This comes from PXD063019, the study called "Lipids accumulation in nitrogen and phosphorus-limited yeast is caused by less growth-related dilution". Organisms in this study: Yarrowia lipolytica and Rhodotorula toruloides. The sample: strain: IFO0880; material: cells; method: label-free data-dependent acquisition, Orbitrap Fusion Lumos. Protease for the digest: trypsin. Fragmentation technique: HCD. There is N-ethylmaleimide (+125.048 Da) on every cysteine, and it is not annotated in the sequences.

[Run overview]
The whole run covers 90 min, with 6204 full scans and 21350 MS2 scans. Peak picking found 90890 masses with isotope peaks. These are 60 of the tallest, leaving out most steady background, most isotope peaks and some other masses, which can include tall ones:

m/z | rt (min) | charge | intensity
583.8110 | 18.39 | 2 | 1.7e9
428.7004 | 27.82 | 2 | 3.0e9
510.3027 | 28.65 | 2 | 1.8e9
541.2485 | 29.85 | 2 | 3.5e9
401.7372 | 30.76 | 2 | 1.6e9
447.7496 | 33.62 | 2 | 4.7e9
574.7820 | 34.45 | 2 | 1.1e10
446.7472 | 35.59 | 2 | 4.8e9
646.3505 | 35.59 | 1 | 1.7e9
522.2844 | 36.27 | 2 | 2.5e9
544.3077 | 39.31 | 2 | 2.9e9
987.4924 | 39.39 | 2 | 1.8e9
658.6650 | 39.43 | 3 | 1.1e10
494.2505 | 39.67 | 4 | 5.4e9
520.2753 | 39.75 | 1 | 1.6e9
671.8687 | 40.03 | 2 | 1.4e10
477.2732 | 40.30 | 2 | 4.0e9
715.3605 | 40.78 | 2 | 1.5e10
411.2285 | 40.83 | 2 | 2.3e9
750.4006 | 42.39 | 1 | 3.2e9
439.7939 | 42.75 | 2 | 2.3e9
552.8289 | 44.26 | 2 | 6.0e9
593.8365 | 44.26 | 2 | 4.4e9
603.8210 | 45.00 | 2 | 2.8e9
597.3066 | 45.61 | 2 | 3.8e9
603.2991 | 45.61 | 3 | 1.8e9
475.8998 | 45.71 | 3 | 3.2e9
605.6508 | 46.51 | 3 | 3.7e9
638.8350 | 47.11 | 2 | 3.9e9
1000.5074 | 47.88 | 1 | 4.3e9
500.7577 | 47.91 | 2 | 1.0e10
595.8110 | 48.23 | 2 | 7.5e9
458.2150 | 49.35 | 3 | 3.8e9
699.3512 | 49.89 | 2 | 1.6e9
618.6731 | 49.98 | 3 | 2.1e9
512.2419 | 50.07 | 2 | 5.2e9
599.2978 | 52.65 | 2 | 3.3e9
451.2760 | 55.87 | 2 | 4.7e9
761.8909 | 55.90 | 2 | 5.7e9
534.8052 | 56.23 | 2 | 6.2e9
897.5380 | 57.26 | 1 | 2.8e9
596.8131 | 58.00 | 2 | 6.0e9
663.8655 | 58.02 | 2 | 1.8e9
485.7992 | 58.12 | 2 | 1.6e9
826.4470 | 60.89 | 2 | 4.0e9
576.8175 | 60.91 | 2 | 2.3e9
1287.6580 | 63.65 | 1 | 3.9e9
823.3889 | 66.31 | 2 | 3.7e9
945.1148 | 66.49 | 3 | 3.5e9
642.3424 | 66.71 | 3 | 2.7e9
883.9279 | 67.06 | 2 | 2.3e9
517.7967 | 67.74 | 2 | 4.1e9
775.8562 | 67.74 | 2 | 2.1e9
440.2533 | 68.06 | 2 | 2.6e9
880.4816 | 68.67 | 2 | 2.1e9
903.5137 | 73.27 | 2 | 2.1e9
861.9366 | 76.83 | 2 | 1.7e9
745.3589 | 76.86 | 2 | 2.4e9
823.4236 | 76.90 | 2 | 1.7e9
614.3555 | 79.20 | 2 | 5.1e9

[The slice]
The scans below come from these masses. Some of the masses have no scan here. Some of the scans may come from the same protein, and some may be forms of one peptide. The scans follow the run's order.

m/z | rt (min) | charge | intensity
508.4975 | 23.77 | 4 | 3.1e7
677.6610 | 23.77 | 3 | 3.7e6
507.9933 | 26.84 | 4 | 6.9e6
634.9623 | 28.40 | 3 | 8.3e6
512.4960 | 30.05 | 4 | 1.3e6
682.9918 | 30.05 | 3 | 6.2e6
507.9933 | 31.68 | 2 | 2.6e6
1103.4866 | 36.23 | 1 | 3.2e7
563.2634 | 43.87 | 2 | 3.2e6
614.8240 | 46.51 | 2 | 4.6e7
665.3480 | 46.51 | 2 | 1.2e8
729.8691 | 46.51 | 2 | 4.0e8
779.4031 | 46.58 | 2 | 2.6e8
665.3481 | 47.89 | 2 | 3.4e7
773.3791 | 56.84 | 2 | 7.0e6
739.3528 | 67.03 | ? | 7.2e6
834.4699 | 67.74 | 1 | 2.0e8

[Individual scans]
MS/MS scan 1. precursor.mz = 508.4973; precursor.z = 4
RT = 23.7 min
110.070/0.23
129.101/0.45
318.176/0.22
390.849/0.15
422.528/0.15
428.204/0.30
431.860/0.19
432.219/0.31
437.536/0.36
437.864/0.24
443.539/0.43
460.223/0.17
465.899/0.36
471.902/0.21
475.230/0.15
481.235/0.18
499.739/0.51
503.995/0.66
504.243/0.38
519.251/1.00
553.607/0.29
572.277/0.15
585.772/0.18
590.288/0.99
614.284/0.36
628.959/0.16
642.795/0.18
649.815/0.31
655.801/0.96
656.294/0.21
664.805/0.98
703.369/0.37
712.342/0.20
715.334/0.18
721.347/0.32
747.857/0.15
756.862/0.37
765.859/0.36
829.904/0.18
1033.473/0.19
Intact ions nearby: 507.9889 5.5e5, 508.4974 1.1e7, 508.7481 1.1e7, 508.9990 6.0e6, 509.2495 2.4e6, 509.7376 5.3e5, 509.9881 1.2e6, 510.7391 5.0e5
Matched peaks:
ion	m/z
y(3)	318.176
y(4)	432.219
y(5)	519.251
y(6)	590.288
y(7)	703.369
y(12)++	649.815
y(13)++	715.334
y(14)++	765.859
b(9)	1033.473
b(10)++	585.772
b(10)+++	390.849
b(11)++	614.284
b(12)++	664.805
b(12)+++	443.539
b(13)++	721.347
b(13)+++	481.235
b(14)++	756.862
b(18)+++	628.959
y(1)-H2O	129.101
y(6)-H2O	572.277
b(12)-H2O++	655.801
b(12)-NH3++	656.294
b(13)-H2O++	712.342
b(14)-H2O++	747.857
p-H2O++++	503.995
p-NH3++++	504.243
immonium H	110.070
Candidates, best first:
  KGDTVTMHYHGTLASNGNK	high

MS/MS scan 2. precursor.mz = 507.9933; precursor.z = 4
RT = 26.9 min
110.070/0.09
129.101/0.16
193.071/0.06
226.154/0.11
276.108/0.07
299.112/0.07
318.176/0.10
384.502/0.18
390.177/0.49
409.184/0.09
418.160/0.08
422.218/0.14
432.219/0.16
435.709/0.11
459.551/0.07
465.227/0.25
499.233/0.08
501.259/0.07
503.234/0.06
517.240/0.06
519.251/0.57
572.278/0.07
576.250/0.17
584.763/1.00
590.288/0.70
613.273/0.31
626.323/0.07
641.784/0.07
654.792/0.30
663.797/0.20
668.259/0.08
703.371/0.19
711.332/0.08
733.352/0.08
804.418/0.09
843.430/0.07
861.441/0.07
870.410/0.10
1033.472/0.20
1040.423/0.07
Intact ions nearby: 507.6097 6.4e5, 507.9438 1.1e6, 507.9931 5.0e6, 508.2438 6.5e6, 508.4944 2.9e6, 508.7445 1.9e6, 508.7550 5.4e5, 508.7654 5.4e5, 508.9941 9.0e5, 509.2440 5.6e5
Matched peaks:
ion	m/z
y(3)	318.176
y(4)	432.219
y(5)	519.251
y(6)	590.288
y(7)	703.371
y(8)	804.418
y(9)	861.441
b(10)++	584.763
b(10)+++	390.177
b(11)++	613.273
b(11)+++	409.184
b(12)++	663.797
y(1)-H2O	129.101
y(6)-H2O	572.278
y(9)-H2O	843.430
y(9)-H2O++	422.218
b(10)-NH3++	576.250
b(12)-H2O++	654.792
b(13)-H2O++	711.332
immonium H	110.070
Candidates, best first:
  KGDTVT[Dehydrated]M[Oxidation]HYHGTLASNGNK	very low
  KGDT[Dehydrated]VTM[Oxidation]HYHGTLASNGNK	very low
These differ only in where the modification sits.

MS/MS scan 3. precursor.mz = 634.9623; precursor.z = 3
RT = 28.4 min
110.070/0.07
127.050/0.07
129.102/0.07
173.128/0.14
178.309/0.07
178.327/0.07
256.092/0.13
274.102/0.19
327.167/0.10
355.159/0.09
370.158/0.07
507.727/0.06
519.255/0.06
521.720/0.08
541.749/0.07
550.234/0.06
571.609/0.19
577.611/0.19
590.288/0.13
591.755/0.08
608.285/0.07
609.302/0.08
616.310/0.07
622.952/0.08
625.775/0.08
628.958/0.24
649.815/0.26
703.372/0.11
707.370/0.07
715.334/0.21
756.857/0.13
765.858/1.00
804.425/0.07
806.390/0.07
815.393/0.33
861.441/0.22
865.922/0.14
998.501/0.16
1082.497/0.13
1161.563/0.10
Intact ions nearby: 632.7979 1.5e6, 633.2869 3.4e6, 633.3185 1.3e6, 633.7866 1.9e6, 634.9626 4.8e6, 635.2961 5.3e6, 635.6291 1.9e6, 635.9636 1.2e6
Relative to scan 1, this peptide measures about 128.10 Da lighter. The peaks in common include that scan's y(5), y(6), y(7), y(12)++, y(13)++ and y(14)++. Moved by the same mass, divided by the ion's charge: scan 1's b(10)++ to 521.720 (b(9)++ here), b(11)++ to 550.234 (b(10)++ here).
Matched peaks:
ion	m/z
y(5)	519.255
y(6)	590.288
y(7)	703.372
y(8)	804.425
y(9)	861.441
y(10)	998.501
y(11)	1161.563
y(12)++	649.815
y(13)++	715.334
y(14)++	765.858
y(15)++	815.393
y(16)++	865.922
y(16)+++	577.611
b(3)	274.102
b(9)++	521.720
b(10)++	550.234
y(1)-H2O	129.102
y(14)-H2O++	756.857
y(15)-H2O++	806.390
b(3)-H2O	256.092
b(4)-H2O	355.159
b(11)-H2O++	591.755
p-H2O+++	628.958
immonium H	110.070
Candidates, best first:
  GDTVTMHYHGTLASNGNK	high

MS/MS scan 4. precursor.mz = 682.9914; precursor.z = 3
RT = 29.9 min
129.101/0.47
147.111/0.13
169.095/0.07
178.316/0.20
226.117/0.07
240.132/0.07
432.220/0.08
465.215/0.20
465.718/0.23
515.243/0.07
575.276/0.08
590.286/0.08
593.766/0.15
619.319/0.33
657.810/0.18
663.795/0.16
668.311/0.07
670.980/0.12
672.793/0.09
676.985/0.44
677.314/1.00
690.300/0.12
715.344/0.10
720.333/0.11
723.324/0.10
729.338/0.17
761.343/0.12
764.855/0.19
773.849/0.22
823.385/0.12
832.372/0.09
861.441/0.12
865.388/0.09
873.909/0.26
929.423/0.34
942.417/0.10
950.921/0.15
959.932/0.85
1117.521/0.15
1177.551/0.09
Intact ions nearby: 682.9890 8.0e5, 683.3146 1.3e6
Relative to scan 1, this peptide measures about 15.99 Da heavier. Recurring here: scan 1's y(4) and y(6). Shifted by that mass, divided by the ion's charge: that scan's b(10)++ to 593.766, b(12)++ to 672.793, b(13)++ to 729.338, b(14)++ to 764.855, y(13)++ to 723.324.
Matched peaks:
ion	m/z
y(1)	147.111
y(4)	432.220
y(6)	590.286
y(9)	861.441
y(13)++	723.324
y(14)++	773.849
y(15)++	823.385
y(16)++	873.909
y(18)++	959.932
b(10)++	593.766
b(12)++	672.793
b(13)++	729.338
b(14)++	764.855
b(16)++	865.388
b(18)++	950.921
y(1)-H2O	129.101
b(2)-NH3	169.095
b(12)-H2O++	663.795
b(13)-H2O++	720.333
b(18)-NH3++	942.417
p-H2O+++	676.985
p-NH3+++	677.314
Candidates, best first:
  KGDTVTM[Oxidation]HYHGTLASNGNK	fairly high
  KGDTVTMHYH[Oxidation]GTLASNGNK	very low
These differ only in where the modification sits.

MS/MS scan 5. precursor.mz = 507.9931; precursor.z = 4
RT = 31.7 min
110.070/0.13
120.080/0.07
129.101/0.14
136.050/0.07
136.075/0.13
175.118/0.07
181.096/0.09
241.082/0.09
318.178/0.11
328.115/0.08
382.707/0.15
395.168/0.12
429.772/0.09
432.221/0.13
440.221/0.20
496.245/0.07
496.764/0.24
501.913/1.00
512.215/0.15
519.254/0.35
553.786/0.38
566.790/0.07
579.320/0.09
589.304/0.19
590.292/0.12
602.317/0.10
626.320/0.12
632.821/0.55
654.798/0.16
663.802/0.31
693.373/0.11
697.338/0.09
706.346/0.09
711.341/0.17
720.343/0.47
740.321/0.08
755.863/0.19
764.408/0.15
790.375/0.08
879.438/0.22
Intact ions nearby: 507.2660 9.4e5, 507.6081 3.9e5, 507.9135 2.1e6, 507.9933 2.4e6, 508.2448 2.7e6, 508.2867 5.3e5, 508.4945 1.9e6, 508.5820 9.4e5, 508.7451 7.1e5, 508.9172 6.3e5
Matched peaks: none made
Candidates, best first: no reliable match

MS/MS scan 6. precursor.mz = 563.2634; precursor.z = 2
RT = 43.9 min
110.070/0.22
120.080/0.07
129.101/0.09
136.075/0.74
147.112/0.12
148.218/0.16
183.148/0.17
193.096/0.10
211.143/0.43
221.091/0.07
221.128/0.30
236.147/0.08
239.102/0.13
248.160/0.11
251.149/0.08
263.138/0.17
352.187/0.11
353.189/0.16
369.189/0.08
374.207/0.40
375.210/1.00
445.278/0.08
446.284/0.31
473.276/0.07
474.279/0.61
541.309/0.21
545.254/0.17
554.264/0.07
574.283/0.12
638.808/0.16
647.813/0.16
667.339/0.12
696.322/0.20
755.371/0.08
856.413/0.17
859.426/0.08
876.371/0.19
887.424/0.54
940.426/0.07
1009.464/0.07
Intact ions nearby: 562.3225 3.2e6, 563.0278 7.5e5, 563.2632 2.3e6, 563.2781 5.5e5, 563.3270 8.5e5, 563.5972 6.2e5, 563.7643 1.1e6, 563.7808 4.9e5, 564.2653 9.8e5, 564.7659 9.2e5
Matched peaks:
ion	m/z
y(2)	239.102
b(2)	251.149
b(6)	667.339
b(8)	887.424
y(2)-H2O	221.091
a(8)	859.426
p-H2O++	554.264
immonium H	110.070
immonium Y	136.075
Candidates, best first:
  LHITSDYGYG	low

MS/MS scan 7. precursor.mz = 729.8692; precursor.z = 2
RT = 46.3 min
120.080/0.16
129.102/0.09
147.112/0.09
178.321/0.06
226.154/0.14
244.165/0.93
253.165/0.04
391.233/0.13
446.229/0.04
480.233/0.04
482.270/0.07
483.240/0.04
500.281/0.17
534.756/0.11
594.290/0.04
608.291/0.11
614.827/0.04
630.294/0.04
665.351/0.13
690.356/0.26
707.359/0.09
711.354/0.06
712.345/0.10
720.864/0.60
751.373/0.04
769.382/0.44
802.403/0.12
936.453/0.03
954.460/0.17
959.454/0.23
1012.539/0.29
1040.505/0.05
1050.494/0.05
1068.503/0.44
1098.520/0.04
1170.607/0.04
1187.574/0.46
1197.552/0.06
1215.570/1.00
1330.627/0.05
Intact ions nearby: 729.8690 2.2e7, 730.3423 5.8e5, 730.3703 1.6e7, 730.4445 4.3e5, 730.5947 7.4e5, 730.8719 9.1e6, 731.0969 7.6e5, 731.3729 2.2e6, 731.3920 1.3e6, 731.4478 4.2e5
Matched peaks:
ion	m/z
y(1)	147.112
y(2)	244.165
y(3)	391.233
y(6)	690.356
y(9)	959.454
y(9)++	480.233
y(11)++	614.827
y(12)++	665.351
b(4)	500.281
b(7)	769.382
b(9)	954.460
b(10)	1068.503
b(10)++	534.756
b(11)	1215.570
b(11)++	608.291
y(1)-H2O	129.102
y(2)-H2O	226.154
y(10)-NH3	1098.520
b(4)-H2O	482.270
b(7)-H2O	751.373
b(9)-H2O	936.453
b(10)-H2O	1050.494
b(11)-H2O	1197.552
a(10)	1040.505
a(11)	1187.574
p-H2O++	720.864
immonium F	120.080
Candidates, best first:
  ETIRPGDGQNFPK	high

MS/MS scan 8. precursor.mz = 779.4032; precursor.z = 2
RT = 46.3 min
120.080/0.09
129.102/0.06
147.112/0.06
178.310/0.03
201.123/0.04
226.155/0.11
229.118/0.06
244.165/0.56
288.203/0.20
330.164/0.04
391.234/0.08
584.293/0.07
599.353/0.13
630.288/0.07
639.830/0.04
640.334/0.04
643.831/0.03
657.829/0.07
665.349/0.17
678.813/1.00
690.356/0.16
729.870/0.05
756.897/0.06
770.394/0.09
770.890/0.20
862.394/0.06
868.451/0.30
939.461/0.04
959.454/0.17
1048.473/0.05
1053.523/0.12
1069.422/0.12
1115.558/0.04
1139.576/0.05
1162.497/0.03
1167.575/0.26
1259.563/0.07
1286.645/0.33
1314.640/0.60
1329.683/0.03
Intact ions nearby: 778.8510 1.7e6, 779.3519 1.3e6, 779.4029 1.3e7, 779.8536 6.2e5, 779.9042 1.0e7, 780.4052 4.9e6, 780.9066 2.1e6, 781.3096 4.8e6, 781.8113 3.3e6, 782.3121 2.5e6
Compared with scan 7, this peptide measures about 99.07 Da heavier. Shared peaks include that scan's y(1), y(2), y(3), y(6), y(9) and y(12)++. Shifted by that mass, divided by the ion's charge: that scan's b(4) to 599.353 (b(5) here), b(7) to 868.451 (b(8) here), b(9) to 1053.523 (b(10) here), b(10) to 1167.575 (b(11) here), b(10)++ to 584.293 (b(11)++ here).
Matched peaks:
ion	m/z
y(1)	147.112
y(2)	244.165
y(3)	391.234
y(6)	690.356
y(9)	959.454
y(10)	1115.558
y(12)	1329.683
y(12)++	665.349
y(13)++	729.870
b(2)	229.118
b(3)	330.164
b(5)	599.353
b(8)	868.451
b(10)	1053.523
b(11)	1167.575
b(11)++	584.293
b(12)	1314.640
b(12)++	657.829
y(1)-H2O	129.102
y(2)-H2O	226.155
a(2)	201.123
a(11)	1139.576
a(12)	1286.645
p-H2O++	770.394
p-NH3++	770.890
immonium F	120.080
Candidates, best first:
  VETIRPGDGQNFPK	high

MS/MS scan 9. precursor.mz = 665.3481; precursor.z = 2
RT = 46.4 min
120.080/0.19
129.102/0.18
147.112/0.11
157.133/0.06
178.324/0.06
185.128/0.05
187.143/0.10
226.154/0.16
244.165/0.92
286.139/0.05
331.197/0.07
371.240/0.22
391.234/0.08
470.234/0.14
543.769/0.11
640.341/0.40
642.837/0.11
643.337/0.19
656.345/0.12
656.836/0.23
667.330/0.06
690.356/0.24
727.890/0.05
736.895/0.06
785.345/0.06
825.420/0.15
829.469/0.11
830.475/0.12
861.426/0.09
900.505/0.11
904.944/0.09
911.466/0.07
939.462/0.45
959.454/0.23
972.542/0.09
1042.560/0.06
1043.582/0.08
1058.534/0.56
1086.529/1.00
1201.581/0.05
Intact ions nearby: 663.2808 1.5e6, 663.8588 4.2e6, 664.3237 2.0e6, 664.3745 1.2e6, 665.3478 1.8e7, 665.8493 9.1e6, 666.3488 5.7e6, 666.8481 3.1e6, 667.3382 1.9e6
Relative to scan 7, the neutral mass is about 129.04 Da lighter. The two peak together, so the shorter may have broken off the longer in the ion source. Shared peaks include that scan's y(1), y(2), y(3), y(6) and y(9). Moved by the same mass, divided by the ion's charge: scan 7's b(4) to 371.240 (b(3) here), b(7) to 640.341 (b(6) here), b(9) to 825.420 (b(8) here), b(10) to 939.462 (b(9) here), b(10)++ to 470.234 (b(9)++ here).
Matched peaks:
ion	m/z
y(1)	147.112
y(2)	244.165
y(3)	391.234
y(6)	690.356
y(9)	959.454
b(3)	371.240
b(6)	640.341
b(8)	825.420
b(9)	939.462
b(9)++	470.234
b(10)	1086.529
b(10)++	543.769
y(1)-H2O	129.102
y(2)-H2O	226.154
a(2)	187.143
a(9)	911.466
a(10)	1058.534
p-H2O++	656.345
p-NH3++	656.836
immonium F	120.080
Candidates, best first:
  TIRPGDGQNFPK	high

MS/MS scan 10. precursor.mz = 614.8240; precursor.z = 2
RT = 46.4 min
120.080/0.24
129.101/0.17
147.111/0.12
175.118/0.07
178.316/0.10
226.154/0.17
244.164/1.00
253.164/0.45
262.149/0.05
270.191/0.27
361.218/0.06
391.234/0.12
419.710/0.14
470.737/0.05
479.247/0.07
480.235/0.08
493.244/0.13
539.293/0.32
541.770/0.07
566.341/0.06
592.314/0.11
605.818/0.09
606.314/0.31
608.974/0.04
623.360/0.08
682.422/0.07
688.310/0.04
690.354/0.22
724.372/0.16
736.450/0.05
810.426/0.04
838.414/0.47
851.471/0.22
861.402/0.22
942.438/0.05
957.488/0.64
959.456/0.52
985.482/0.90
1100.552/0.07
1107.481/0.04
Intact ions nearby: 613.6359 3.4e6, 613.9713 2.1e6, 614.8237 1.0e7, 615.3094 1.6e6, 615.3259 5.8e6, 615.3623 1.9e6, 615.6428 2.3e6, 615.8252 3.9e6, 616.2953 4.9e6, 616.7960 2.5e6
Relative to scan 9, the neutral mass is about 101.05 Da lighter. The two peak together, so the shorter may have broken off the longer in the ion source. The peaks in common include scan 9's y(1), y(2), y(3), y(6) and y(9). Shifted by that mass, divided by the ion's charge: scan 9's b(3) to 270.191 (b(2) here), b(6) to 539.293 (b(5) here), b(8) to 724.372 (b(7) here), b(9) to 838.414 (b(8) here), b(9)++ to 419.710 (b(8)++ here).
Matched peaks:
ion	m/z
y(1)	147.111
y(2)	244.164
y(3)	391.234
y(6)	690.354
y(9)	959.456
y(9)++	480.235
b(2)	270.191
b(5)	539.293
b(7)	724.372
b(8)	838.414
b(8)++	419.710
b(9)	985.482
b(9)++	493.244
b(10)++	541.770
y(1)-H2O	129.101
y(2)-H2O	226.154
b(2)-NH3	253.164
a(9)	957.488
p-H2O++	605.818
p-NH3++	606.314
immonium F	120.080
Candidates, best first:
  IRPGDGQNFPK	high

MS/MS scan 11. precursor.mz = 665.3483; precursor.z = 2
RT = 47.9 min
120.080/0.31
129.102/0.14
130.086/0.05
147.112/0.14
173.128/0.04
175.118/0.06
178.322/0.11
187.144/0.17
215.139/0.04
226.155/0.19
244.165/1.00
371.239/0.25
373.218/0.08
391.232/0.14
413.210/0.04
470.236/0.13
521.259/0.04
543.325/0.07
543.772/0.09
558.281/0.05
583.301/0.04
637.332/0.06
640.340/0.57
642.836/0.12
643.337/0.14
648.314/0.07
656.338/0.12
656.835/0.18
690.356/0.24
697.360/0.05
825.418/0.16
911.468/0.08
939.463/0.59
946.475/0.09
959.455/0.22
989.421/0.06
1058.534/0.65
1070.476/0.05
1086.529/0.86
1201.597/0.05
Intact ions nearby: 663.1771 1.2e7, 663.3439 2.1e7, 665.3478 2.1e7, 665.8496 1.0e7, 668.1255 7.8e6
The same precursor as scan 9, but 2 min later. The peaks in common include scan 9's b(9)++, b(10), b(10)++, y(1), y(2), y(3), y(6) and y(9).
Matched peaks:
ion	m/z
y(1)	147.112
y(2)	244.165
y(3)	391.232
y(6)	690.356
y(9)	959.455
y(10)++	558.281
b(2)	215.139
b(3)	371.239
b(6)	640.340
b(7)	697.360
b(8)	825.418
b(8)++	413.210
b(9)	939.463
b(9)++	470.236
b(10)	1086.529
b(10)++	543.772
y(1)-H2O	129.102
y(1)-NH3	130.086
y(2)-H2O	226.155
a(2)	187.144
a(9)	911.468
a(10)	1058.534
p-H2O++	656.338
p-NH3++	656.835
immonium F	120.080
Candidates, best first:
  TIRPGDGQNFPK	high

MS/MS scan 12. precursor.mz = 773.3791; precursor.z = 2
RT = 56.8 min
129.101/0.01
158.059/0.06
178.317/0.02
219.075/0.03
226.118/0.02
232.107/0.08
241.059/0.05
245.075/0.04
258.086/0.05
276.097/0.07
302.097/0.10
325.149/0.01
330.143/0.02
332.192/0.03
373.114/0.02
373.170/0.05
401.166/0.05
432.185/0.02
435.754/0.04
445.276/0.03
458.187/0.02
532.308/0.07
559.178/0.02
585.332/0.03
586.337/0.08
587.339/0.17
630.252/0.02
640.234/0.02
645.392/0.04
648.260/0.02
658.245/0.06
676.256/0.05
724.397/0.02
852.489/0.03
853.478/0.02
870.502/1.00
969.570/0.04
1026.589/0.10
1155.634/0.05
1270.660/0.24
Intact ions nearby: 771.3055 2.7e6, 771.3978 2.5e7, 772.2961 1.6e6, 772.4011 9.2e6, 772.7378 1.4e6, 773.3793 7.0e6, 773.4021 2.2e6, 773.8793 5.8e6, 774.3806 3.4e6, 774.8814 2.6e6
Matched peaks:
ion	m/z
y(3)	332.192
y(4)	445.276
y(5)	532.308
y(6)	645.392
y(8)	870.502
y(8)++	435.754
y(9)	969.570
y(10)	1026.589
y(11)	1155.634
y(12)	1270.660
b(2)	276.097
b(6)	676.256
y(1)-H2O	129.101
y(8)-H2O	852.489
y(8)-NH3	853.478
b(2)-H2O	258.086
b(3)-H2O	373.114
b(5)-H2O	559.178
b(6)-H2O	658.245
a(6)	648.260
internal-PQ	226.118
internal-DE	245.075
internal-DEG	302.097
internal-DEGV	401.166
Candidates, best first:
  GW[Dioxidation]DEGVPQLSLGQK	fairly high

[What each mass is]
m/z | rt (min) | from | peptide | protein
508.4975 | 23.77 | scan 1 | KGDTVTMHYHGTLASNGNK | peptidylprolyl isomerase (A0A061B4V9)
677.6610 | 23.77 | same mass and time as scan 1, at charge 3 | KGDTVTMHYHGTLASNGNK | peptidylprolyl isomerase (A0A061B4V9)
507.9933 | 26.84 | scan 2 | KGDTVT[Dehydrated]M[Oxidation]HYHGTLASNGNK (only a guess) | peptidylprolyl isomerase (A0A061B4V9), if the peptide is right
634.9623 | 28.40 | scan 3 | GDTVTMHYHGTLASNGNK | peptidylprolyl isomerase (A0A061B4V9)
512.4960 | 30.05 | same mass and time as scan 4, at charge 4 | KGDTVTM[Oxidation]HYHGTLASNGNK (site uncertain) | peptidylprolyl isomerase (A0A061B4V9)
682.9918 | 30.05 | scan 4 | KGDTVTM[Oxidation]HYHGTLASNGNK (site uncertain) | peptidylprolyl isomerase (A0A061B4V9)
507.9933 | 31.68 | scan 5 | unlabelled | -
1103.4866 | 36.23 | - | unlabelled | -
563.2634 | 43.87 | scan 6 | LHITSDYGYG (uncertain) | peptidylprolyl isomerase (A0A061B4V9), if the peptide is right
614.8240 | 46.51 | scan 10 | IRPGDGQNFPK | peptidylprolyl isomerase (A0A061B4V9)
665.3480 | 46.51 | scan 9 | TIRPGDGQNFPK | peptidylprolyl isomerase (A0A061B4V9)
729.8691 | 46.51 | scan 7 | ETIRPGDGQNFPK | peptidylprolyl isomerase (A0A061B4V9)
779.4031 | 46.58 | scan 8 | VETIRPGDGQNFPK | peptidylprolyl isomerase (A0A061B4V9)
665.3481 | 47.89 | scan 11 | TIRPGDGQNFPK | peptidylprolyl isomerase (A0A061B4V9)
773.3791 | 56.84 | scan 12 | GW[Dioxidation]DEGVPQLSLGQK | peptidylprolyl isomerase (A0A061B4V9)
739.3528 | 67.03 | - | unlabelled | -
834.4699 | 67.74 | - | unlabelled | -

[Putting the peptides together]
- Scans 1, 3, 4, 7, 8, 9, 10, 11 and 12: 7 peptides of peptidylprolyl isomerase (AAT19DRAFT_13362, A0A061B4V9). These scans cover residues 5-37 and 60-73 of its 109 residues. Scans 2 and 6 may belong here too.